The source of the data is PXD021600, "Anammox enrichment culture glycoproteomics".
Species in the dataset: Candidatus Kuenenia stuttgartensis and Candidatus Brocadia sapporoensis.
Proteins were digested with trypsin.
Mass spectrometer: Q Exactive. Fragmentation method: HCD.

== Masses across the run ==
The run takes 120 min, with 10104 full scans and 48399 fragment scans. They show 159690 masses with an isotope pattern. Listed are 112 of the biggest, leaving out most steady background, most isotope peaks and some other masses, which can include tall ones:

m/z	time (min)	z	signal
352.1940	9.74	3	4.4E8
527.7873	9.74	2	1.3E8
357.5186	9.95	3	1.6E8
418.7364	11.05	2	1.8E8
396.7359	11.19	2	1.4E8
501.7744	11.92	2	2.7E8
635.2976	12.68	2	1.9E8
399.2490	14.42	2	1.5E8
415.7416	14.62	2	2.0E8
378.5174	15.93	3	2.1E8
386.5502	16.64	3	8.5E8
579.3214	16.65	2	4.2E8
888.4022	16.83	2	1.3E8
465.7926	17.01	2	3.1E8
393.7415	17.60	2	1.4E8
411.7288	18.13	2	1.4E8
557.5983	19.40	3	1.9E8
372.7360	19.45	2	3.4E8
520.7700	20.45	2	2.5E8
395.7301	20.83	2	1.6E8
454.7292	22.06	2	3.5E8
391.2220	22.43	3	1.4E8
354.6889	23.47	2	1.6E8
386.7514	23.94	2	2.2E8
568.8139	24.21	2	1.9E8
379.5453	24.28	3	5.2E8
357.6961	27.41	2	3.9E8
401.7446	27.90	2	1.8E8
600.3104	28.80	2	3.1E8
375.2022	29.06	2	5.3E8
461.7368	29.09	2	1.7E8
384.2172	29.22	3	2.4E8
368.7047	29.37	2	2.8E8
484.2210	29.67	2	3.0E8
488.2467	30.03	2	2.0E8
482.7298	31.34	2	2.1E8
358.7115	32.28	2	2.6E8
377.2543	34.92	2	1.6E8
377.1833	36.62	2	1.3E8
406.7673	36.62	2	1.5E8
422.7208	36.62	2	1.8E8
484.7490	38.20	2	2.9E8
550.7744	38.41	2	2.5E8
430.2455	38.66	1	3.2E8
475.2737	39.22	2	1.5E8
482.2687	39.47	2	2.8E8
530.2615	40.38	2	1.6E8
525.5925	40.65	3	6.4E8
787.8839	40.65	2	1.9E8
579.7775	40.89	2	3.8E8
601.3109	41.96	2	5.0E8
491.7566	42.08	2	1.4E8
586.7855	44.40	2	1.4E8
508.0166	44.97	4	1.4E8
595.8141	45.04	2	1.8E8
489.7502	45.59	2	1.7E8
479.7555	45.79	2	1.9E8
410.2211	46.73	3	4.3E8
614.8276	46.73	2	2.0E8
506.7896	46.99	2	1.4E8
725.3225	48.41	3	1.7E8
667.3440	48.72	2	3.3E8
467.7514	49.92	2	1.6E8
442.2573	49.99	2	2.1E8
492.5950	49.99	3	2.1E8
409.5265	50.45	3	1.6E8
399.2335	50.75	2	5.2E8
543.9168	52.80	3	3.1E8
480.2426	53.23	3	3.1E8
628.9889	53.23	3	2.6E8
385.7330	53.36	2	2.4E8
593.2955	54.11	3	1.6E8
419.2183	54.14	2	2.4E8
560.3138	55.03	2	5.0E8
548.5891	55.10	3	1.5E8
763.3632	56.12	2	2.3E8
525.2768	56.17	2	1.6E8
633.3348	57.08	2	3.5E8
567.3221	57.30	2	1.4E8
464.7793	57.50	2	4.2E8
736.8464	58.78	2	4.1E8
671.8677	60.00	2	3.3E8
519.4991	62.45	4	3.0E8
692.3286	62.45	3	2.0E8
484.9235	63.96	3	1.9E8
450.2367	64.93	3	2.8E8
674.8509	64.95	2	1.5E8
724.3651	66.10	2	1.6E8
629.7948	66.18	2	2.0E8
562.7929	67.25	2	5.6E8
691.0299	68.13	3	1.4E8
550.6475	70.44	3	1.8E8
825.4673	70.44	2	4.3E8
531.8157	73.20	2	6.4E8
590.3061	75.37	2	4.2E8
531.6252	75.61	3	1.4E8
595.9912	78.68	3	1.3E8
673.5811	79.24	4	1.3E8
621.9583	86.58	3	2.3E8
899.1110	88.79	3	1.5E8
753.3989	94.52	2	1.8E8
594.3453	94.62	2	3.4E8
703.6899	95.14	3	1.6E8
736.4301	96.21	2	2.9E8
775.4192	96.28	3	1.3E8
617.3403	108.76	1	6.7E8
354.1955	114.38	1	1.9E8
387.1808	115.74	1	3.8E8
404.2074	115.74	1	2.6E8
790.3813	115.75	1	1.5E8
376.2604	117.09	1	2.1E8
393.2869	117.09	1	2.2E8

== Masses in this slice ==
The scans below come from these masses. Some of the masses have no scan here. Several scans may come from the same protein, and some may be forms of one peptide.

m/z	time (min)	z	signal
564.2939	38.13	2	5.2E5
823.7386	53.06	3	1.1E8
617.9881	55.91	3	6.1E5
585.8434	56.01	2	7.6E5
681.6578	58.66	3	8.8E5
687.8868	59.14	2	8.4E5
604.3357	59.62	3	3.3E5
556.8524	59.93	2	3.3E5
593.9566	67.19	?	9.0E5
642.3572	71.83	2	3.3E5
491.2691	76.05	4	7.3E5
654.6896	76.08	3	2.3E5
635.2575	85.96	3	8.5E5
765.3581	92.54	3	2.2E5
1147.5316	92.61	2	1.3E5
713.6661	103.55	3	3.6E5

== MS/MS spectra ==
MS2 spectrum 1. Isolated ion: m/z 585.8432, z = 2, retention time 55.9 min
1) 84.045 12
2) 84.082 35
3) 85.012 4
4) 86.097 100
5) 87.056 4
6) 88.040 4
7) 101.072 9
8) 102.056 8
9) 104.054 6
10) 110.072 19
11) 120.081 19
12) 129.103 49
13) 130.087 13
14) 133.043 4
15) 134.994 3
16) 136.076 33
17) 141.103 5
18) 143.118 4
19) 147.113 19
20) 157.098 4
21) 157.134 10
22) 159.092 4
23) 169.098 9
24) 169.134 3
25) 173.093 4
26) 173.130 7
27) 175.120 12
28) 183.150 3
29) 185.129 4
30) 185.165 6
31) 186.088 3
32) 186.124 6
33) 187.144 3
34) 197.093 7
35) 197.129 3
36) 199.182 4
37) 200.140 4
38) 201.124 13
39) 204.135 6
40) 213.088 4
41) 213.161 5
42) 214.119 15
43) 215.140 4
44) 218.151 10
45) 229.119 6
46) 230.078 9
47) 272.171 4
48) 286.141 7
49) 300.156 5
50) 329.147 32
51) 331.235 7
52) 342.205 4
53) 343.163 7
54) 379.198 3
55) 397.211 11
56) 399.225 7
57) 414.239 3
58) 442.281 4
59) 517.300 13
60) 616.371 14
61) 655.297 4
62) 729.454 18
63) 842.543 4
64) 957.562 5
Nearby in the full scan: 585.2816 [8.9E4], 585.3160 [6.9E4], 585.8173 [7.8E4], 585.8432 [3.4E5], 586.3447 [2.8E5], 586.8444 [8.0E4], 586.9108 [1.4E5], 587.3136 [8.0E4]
Peaks accounted for: 147.113 is y1, 218.151 is y2, 331.235 is y3, 517.300 is y5, 616.371 is y6, 729.454 is y7, 842.543 is y8, 957.562 is y9, 214.119 is b2, 329.147 is b3, 129.103 is y1-H2O, 130.087 is y1-NH3, 200.140 is y2-H2O, 201.124 is y2-NH3, 197.093 is b2-NH3, 186.124 is a2, 157.098 is internal VG, 157.134 is internal IA-CO, 185.129 is internal IA, 185.165 is internal IV-CO, 213.161 is internal IV, 229.119 is internal DI, 230.078 is internal ND, 286.141 is internal VGE, 300.156 is internal GEI, 342.205 is internal DII, 343.163 is internal NDI, 399.225 is internal IVGE, 84.045 is immonium E-H2O, 84.082 is immonium K-NH3, 86.097 is immonium L/I, 87.056 is immonium N, 88.040 is immonium D, 102.056 is immonium E
First choice: VNDIIVGEIAK 99%
Source protein: Strongly similar to molecular chaperone DnaK (dnaK_2, A0A2C9CEZ6, Kuenenia stuttgartiensis)

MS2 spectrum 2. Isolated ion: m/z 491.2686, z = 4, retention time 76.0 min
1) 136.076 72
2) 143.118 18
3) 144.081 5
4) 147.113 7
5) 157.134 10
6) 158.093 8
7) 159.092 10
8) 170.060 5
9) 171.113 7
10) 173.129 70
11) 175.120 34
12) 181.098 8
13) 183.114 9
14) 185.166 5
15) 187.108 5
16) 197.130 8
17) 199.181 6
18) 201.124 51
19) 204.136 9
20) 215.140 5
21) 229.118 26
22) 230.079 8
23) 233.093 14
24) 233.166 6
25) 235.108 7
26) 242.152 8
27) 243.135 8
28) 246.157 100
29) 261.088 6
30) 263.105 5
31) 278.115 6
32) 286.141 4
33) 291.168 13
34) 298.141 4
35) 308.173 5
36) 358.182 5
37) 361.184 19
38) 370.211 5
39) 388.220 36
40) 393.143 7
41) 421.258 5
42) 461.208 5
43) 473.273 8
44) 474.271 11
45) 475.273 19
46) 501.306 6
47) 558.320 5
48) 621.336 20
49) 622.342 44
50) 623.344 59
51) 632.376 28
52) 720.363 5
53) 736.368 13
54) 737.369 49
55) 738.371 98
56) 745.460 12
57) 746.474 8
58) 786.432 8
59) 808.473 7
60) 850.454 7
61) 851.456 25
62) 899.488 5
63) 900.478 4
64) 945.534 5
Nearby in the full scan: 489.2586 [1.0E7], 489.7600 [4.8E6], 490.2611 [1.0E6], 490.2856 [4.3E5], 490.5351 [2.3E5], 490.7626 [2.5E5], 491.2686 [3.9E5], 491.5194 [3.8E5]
Peaks accounted for: 147.113 is y1, 204.136 is y2, 291.168 is y3, 388.220 is y4, 501.306 is y5, 808.473 is y8, 945.534 is y9, 473.273 is y9 2+, 278.115 is b2, 393.143 is b3, 187.108 is y2-NH3, 370.211 is y4-H2O, 242.152 is y5-H2O 2+, 621.336 is y6-NH3, 261.088 is b2-NH3, 136.076 is immonium Y
First choice: YNDIGILEVHGIHLPSGK 99%
Source protein: Strongly similar to molecular chaperone DnaK (dnaK_2, A0A2C9CEZ6, Kuenenia stuttgartiensis)

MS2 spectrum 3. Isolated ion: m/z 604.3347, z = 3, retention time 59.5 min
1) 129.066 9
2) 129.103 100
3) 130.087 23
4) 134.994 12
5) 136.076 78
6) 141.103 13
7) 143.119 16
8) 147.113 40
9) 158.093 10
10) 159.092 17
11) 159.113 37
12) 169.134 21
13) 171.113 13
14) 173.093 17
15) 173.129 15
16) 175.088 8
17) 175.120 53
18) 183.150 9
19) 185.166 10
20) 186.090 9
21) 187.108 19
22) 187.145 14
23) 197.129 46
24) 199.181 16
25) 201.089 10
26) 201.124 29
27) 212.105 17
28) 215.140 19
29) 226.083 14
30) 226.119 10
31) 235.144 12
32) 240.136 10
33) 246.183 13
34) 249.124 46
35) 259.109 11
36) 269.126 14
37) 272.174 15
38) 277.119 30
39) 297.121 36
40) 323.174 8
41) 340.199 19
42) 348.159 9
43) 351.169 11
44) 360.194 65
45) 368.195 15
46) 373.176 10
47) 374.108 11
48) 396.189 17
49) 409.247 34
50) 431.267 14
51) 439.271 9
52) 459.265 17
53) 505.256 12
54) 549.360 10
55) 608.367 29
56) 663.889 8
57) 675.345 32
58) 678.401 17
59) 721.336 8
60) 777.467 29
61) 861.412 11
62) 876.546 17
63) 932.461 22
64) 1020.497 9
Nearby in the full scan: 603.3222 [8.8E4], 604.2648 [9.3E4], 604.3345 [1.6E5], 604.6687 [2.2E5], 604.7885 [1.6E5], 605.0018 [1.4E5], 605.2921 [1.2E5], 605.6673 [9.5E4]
Peaks accounted for: 175.120 is y1, 549.360 is y4, 678.401 is y5, 777.467 is y6, 608.367 is y10 2+, 226.083 is b2, 297.121 is b3, 396.189 is b4, 158.093 is y1-NH3, 663.889 is y11-H2O 2+, 269.126 is a3, 368.195 is a4
First choice: (pyro)-QNAVAEPNKVVEFVKR 99%
Source protein: Strongly similar to molecular chaperone DnaK (dnaK_2, A0A2C9CEZ6, Kuenenia stuttgartiensis)

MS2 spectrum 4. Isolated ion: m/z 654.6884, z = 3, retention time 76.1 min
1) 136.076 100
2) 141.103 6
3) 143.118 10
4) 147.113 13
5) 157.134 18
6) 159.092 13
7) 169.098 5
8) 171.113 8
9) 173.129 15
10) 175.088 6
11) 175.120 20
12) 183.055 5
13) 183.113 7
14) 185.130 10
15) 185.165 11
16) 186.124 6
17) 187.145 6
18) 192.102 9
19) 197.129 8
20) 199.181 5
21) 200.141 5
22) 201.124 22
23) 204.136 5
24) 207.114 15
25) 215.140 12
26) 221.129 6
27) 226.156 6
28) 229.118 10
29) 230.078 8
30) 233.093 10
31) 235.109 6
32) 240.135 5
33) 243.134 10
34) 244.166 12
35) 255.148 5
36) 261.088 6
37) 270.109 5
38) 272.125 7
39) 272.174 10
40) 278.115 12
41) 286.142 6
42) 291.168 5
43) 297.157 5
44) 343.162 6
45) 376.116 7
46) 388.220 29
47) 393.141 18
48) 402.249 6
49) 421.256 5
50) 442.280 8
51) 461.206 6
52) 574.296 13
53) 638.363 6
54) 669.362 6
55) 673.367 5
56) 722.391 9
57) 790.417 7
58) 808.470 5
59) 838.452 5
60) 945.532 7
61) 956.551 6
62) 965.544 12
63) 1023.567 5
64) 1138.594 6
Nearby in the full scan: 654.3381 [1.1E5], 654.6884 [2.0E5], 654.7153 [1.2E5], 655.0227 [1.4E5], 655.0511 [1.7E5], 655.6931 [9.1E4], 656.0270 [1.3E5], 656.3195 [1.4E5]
Same neutral mass as scan 2, at another charge and at about the same time. The peaks in common include scan 2's b2, b3, y1, y2, y3, y4, y8 and y9.
Peaks accounted for: 147.113 is y1, 204.136 is y2, 291.168 is y3, 388.220 is y4, 638.363 is y6, 808.470 is y8, 945.532 is y9, 278.115 is b2, 393.141 is b3, 186.124 is y2-H2O, 261.088 is b2-NH3, 376.116 is b3-NH3, 286.142 is internal DIG, 343.162 is internal NDI, 421.256 is internal GIHL, 136.076 is immonium Y
First choice: YNDIGILEVHGIHLPSGK 99%
Source protein: Strongly similar to molecular chaperone DnaK (dnaK_2, A0A2C9CEZ6, Kuenenia stuttgartiensis)

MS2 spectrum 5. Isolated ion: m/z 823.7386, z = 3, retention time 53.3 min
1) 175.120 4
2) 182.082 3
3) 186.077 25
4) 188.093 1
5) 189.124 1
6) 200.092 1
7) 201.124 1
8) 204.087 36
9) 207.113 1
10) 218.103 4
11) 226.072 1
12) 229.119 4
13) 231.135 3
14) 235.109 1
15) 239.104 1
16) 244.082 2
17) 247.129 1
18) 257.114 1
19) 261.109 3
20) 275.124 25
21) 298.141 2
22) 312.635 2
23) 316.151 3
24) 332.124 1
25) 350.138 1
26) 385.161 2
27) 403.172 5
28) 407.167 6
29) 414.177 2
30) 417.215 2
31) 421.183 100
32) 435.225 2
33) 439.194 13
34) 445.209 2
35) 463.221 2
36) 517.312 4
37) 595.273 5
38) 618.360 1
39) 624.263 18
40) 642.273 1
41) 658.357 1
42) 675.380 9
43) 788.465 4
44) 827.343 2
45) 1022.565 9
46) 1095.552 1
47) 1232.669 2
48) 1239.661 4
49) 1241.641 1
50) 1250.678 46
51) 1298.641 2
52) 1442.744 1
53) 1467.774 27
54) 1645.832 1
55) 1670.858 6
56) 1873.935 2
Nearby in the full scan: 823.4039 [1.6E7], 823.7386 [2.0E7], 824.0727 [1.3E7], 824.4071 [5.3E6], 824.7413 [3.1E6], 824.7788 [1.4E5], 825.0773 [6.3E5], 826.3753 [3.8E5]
Peaks accounted for: no assignments
First choice: unassigned

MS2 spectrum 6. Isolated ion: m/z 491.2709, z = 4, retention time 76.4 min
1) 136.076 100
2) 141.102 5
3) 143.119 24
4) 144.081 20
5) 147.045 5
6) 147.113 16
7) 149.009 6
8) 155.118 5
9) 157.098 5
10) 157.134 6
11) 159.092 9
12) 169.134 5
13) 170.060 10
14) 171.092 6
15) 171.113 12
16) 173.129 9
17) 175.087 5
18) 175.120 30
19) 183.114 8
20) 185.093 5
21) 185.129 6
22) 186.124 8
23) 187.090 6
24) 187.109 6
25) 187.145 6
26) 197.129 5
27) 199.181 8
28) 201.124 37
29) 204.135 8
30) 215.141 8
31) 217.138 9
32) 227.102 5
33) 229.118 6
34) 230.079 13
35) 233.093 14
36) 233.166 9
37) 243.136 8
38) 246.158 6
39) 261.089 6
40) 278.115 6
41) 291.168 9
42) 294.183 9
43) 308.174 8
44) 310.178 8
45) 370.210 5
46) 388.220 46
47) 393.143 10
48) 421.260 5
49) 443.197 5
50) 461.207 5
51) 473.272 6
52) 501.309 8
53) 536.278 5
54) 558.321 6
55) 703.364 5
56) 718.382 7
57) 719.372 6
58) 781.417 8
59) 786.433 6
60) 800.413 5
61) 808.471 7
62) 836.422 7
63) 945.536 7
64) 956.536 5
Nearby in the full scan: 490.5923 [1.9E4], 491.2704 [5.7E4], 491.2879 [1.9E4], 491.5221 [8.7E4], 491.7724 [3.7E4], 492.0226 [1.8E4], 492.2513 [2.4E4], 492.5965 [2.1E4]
Same precursor as scan 2 and at about the same time. Recurring here: that scan's y1, y2, y3, y4, y5, y8, y9 and y9 2+.
Peaks accounted for: 147.113 is y1, 204.135 is y2, 291.168 is y3, 388.220 is y4, 501.309 is y5, 808.471 is y8, 945.536 is y9, 473.272 is y9 2+, 278.115 is b2, 393.143 is b3, 186.124 is y2-H2O, 187.109 is y2-NH3, 370.210 is y4-H2O, 261.089 is b2-NH3, 308.174 is internal HGI, 421.260 is internal GIHL, 136.076 is immonium Y
First choice: YNDIGILEVHGIHLPSGK 99%
Source protein: Strongly similar to molecular chaperone DnaK (dnaK_2, A0A2C9CEZ6, Kuenenia stuttgartiensis)

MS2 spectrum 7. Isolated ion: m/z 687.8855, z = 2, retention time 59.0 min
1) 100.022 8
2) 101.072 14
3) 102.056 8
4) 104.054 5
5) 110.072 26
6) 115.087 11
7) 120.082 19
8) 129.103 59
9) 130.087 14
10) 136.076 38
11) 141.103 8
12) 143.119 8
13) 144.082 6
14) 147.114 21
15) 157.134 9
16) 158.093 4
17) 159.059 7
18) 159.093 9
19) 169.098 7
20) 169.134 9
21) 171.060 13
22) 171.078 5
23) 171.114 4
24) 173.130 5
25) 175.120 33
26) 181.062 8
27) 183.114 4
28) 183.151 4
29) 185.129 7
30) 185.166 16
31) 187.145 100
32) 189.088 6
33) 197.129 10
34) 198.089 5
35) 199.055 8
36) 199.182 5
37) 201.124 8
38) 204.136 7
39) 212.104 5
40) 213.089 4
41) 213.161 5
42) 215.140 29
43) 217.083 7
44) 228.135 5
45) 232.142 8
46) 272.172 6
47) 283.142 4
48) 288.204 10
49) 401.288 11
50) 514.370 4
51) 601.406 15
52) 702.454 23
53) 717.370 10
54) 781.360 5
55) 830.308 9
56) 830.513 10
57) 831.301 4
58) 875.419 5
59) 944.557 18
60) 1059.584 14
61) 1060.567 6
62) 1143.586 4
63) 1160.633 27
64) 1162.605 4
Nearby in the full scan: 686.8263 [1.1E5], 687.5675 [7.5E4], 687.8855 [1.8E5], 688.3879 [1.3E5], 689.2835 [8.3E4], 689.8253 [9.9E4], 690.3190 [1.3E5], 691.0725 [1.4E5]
Peaks accounted for: 175.120 is y1, 288.204 is y2, 401.288 is y3, 514.370 is y4, 601.406 is y5, 702.454 is y6, 830.513 is y7, 944.557 is y8, 1059.584 is y9, 1160.633 is y10, 215.140 is b2, 158.093 is y1-NH3, 197.129 is b2-H2O, 187.145 is a2, 101.072 is immonium Q
First choice: TLTDNQTSILLR 99%
Source protein: Strongly similar to molecular chaperone DnaK (dnaK_2, A0A2C9CEZ6, Kuenenia stuttgartiensis)

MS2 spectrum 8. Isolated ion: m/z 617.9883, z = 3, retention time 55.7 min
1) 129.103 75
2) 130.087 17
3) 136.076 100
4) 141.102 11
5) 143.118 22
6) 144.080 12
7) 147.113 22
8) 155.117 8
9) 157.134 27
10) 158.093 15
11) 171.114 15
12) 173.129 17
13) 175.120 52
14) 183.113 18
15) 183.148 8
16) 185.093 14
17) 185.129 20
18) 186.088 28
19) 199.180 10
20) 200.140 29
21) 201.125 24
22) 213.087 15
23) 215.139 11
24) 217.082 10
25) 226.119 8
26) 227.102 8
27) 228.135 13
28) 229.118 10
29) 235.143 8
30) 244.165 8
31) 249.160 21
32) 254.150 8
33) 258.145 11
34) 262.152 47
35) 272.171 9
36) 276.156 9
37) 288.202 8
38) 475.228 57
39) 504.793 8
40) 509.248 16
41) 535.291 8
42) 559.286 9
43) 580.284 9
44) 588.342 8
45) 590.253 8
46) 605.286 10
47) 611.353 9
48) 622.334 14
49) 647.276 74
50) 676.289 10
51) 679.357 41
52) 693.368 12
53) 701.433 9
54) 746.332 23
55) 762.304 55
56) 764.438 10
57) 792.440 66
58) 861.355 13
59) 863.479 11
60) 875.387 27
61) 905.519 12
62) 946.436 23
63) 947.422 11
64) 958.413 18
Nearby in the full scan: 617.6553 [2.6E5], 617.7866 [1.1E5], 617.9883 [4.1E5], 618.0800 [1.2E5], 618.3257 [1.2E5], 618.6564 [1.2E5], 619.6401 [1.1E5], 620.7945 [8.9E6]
Peaks accounted for: 175.120 is y1, 475.228 is y4, 590.253 is y5, 647.276 is y6, 762.304 is y7, 875.387 is y8, 171.114 is b2, 258.145 is b3, 509.248 is b5, 622.334 is b6, 679.357 is b7, 792.440 is b8, 905.519 is b9, 158.093 is y1-NH3, 143.118 is a2
First choice: VASHNLGIIALDGDGNER isolated at M+1 99%
Source protein: Strongly similar to molecular chaperone DnaK (dnaK_2, A0A2C9CEZ6, Kuenenia stuttgartiensis)

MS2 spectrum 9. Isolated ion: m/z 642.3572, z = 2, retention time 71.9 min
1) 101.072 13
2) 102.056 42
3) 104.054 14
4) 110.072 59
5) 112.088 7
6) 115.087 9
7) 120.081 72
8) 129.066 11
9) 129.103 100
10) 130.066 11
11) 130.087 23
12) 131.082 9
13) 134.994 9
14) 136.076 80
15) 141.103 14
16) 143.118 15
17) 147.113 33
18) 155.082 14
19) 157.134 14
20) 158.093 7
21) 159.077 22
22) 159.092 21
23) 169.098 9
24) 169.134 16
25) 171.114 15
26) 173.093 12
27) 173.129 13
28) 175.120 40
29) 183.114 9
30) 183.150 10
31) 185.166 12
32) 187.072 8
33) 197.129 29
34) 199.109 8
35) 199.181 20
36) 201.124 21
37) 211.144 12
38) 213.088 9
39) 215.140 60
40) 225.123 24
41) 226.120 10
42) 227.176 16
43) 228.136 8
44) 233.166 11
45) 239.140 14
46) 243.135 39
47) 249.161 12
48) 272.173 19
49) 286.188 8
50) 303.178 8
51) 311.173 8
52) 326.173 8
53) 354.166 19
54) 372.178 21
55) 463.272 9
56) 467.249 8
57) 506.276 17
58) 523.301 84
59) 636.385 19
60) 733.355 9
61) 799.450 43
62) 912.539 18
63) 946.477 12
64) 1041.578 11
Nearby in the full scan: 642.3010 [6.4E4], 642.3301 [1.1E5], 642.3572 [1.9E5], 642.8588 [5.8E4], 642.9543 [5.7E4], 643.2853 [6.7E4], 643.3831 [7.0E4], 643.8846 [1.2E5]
Peaks accounted for: 175.120 is y1, 272.173 is y2, 523.301 is y5, 636.385 is y6, 799.450 is y7, 912.539 is y8, 1041.578 is y9, 243.135 is b2, 372.178 is b3, 158.093 is y1-NH3, 506.276 is y5-NH3, 225.123 is b2-H2O, 354.166 is b3-H2O, 467.249 is b4-H2O, 102.056 is a1, 215.140 is a2, 155.082 is internal PG, 183.150 is internal IP-CO, 211.144 is internal IP, 112.088 is immonium R-NH3, 136.076 is immonium Y
First choice: ELEIYIPPGPR 99%
Source protein: Energy-dependent translational throttle protein EttA (oleB, Q1Q5R4, Kuenenia stuttgartiensis)

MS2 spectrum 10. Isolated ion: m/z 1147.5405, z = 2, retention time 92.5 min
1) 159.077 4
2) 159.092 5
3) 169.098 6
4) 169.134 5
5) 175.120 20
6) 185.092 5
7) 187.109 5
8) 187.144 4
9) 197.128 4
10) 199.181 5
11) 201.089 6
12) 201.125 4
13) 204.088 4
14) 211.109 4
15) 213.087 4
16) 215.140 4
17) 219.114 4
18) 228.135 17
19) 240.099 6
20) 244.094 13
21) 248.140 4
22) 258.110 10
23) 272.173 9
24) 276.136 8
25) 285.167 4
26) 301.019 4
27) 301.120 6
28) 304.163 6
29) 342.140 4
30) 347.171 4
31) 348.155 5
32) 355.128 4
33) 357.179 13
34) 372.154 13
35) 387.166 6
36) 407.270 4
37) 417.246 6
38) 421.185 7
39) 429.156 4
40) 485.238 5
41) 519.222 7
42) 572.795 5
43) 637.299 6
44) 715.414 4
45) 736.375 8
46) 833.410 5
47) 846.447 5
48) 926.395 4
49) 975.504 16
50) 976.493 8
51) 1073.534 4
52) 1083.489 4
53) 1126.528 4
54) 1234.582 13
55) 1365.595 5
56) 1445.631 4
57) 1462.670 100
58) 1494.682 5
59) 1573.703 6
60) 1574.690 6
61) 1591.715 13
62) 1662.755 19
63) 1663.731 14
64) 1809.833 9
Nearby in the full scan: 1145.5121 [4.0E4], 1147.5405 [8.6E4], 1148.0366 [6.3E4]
Peaks accounted for: 175.120 is y1, 304.163 is y2, 417.246 is y3, 715.414 is y6, 846.447 is y7, 975.504 is y8, 1234.582 is y11, 1462.670 is y13, 1591.715 is y14, 1662.755 is y15, 1809.833 is y16, 228.135 is b2, 357.179 is b3, 485.238 is b4, 1573.703 is y14-H2O, 1574.690 is y14-NH3, 211.109 is b2-NH3, 201.089 is internal AE, 219.114 is internal FA, 240.099 is internal EQ-H2O, 244.094 is internal NE, 248.140 is internal QF-CO, 258.110 is internal EQ, 276.136 is internal QF, 347.171 is internal QFA, 348.155 is internal FAE, 372.154 is internal NEQ, 519.222 is internal NEQF
First choice: INEQFAEPMSGDEMNALIER 90%
Source protein: Energy-dependent translational throttle protein EttA (oleB, Q1Q5R4, Kuenenia stuttgartiensis)

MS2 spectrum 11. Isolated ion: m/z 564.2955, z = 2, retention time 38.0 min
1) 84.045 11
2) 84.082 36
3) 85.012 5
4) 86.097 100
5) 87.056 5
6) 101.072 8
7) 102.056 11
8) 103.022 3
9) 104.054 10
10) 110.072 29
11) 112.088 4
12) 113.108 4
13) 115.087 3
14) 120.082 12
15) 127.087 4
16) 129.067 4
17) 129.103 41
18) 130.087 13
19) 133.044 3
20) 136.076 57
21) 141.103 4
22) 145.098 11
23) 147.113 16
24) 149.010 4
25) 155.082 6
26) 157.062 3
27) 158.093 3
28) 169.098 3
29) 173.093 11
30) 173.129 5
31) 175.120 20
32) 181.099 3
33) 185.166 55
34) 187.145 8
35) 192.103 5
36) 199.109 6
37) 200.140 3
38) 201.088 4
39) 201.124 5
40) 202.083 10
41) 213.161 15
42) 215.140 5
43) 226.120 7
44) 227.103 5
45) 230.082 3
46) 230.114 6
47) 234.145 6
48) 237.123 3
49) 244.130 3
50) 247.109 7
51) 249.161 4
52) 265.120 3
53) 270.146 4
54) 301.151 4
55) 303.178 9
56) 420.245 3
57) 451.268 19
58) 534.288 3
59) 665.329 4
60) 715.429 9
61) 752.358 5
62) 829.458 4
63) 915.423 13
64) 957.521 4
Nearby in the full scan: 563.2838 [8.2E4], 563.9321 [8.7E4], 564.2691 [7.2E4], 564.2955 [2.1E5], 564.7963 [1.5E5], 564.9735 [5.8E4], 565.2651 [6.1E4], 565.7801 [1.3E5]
Peaks accounted for: 147.113 is y1, 234.145 is y2, 420.245 is y4, 534.288 is y5, 665.329 is y6, 752.358 is y7, 915.423 is y8, 213.161 is b2, 129.103 is y1-H2O, 130.087 is y1-NH3, 185.166 is a2, 202.083 is internal NS, 301.151 is internal NSV, 84.082 is immonium K-NH3, 86.097 is immonium L/I, 87.056 is immonium N, 104.054 is immonium M, 136.076 is immonium Y
First choice: VIYSMNSVSK 99%
Source protein: Energy-dependent translational throttle protein EttA (oleB, Q1Q5R4, Kuenenia stuttgartiensis)

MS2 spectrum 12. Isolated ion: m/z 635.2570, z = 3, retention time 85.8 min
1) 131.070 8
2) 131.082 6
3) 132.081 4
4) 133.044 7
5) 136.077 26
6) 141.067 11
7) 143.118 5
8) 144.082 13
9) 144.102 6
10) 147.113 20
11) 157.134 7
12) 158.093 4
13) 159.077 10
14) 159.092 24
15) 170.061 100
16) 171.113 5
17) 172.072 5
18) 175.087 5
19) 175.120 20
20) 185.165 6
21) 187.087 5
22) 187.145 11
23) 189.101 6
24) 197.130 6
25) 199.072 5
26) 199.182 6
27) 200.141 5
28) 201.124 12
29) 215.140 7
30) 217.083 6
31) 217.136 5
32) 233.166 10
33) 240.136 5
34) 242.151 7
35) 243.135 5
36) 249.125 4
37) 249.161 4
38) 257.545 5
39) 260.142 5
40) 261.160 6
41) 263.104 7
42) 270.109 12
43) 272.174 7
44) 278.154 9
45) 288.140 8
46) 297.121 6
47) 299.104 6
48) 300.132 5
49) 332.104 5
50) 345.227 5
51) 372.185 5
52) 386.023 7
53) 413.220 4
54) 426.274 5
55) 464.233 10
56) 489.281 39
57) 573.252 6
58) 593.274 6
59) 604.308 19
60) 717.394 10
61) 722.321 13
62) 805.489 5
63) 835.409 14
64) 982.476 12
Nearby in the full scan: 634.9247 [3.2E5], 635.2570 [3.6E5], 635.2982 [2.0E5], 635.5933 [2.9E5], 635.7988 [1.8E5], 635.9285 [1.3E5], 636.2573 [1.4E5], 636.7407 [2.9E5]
Peaks accounted for: no assignments
First choice: unknown

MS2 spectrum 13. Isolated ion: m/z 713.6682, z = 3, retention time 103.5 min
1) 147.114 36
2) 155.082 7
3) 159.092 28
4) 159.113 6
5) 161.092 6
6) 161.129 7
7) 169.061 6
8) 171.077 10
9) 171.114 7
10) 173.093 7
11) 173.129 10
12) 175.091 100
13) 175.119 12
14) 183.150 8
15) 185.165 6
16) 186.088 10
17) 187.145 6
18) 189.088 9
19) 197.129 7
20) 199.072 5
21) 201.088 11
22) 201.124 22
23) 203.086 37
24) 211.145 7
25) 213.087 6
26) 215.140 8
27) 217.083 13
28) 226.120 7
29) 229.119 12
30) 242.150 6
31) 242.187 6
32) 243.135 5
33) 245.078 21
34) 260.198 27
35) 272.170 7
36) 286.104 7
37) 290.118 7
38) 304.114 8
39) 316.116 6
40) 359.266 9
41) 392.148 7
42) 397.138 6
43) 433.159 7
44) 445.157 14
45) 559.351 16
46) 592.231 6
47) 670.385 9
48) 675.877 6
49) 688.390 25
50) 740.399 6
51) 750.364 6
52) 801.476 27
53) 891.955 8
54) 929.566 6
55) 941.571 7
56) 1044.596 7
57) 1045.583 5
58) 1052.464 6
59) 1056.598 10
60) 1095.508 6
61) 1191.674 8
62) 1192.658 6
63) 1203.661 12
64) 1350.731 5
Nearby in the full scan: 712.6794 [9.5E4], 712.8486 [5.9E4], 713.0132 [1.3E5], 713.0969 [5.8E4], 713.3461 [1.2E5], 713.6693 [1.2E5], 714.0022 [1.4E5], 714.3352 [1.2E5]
Peaks accounted for: no assignments
First choice: unidentified

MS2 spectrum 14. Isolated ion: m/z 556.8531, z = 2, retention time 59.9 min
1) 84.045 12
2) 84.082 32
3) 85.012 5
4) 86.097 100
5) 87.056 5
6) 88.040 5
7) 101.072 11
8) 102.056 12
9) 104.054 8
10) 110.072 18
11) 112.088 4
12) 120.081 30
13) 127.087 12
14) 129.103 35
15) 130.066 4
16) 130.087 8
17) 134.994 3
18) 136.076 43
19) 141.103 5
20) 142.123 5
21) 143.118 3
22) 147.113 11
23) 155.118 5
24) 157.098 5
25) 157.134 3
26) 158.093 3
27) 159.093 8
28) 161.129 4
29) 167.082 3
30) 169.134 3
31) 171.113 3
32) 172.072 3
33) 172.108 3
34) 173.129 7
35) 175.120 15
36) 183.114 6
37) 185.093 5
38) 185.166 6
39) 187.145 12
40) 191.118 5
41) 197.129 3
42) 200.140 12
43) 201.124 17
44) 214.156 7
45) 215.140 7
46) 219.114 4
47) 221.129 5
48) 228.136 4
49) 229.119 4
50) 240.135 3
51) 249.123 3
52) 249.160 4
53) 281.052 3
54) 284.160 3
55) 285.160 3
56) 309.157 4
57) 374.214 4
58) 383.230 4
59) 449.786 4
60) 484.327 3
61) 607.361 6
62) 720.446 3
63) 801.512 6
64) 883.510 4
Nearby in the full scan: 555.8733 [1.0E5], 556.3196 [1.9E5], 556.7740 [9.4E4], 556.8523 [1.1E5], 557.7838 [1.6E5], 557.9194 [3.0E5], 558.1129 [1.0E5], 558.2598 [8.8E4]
Peaks accounted for: no assignments
First choice: not identified

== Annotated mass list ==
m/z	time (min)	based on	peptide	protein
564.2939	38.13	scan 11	VIYSMNSVSK	oleB
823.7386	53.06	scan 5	unknown	-
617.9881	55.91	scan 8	VASHNLGIIALDGDGNER isolated at M+1	Strongly similar to molecular chaperone DnaK (A0A2C9CEZ6)
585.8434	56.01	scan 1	VNDIIVGEIAK	Strongly similar to molecular chaperone DnaK (A0A2C9CEZ6)
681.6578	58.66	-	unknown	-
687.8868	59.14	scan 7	TLTDNQTSILLR	Strongly similar to molecular chaperone DnaK (A0A2C9CEZ6)
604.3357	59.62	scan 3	(pyro)-QNAVAEPNKVVEFVKR	Strongly similar to molecular chaperone DnaK (A0A2C9CEZ6)
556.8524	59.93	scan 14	unknown	-
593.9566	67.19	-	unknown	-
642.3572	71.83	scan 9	ELEIYIPPGPR	oleB
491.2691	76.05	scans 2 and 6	YNDIGILEVHGIHLPSGK	Strongly similar to molecular chaperone DnaK (A0A2C9CEZ6)
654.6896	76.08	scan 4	YNDIGILEVHGIHLPSGK	Strongly similar to molecular chaperone DnaK (A0A2C9CEZ6)
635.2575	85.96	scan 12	unknown	-
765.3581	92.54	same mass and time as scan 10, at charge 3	INEQFAEPMSGDEMNALIER	oleB
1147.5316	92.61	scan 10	INEQFAEPMSGDEMNALIER	oleB
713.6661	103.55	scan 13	unknown	-

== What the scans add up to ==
- Scans 1, 2, 3, 4, 6, 7 and 8: 5 peptides of Strongly similar to molecular chaperone DnaK (dnaK_2, A0A2C9CEZ6, Kuenenia stuttgartiensis). These scans cover residues 51-77, 392-409, 430-441 and 485-502 of its 533 residues.
- Scans 9, 10 and 11: 3 peptides of Energy-dependent translational throttle protein EttA (oleB, Q1Q5R4, Kuenenia stuttgartiensis). These scans cover residues 8-17, 110-129 and 313-323 of its 561 residues.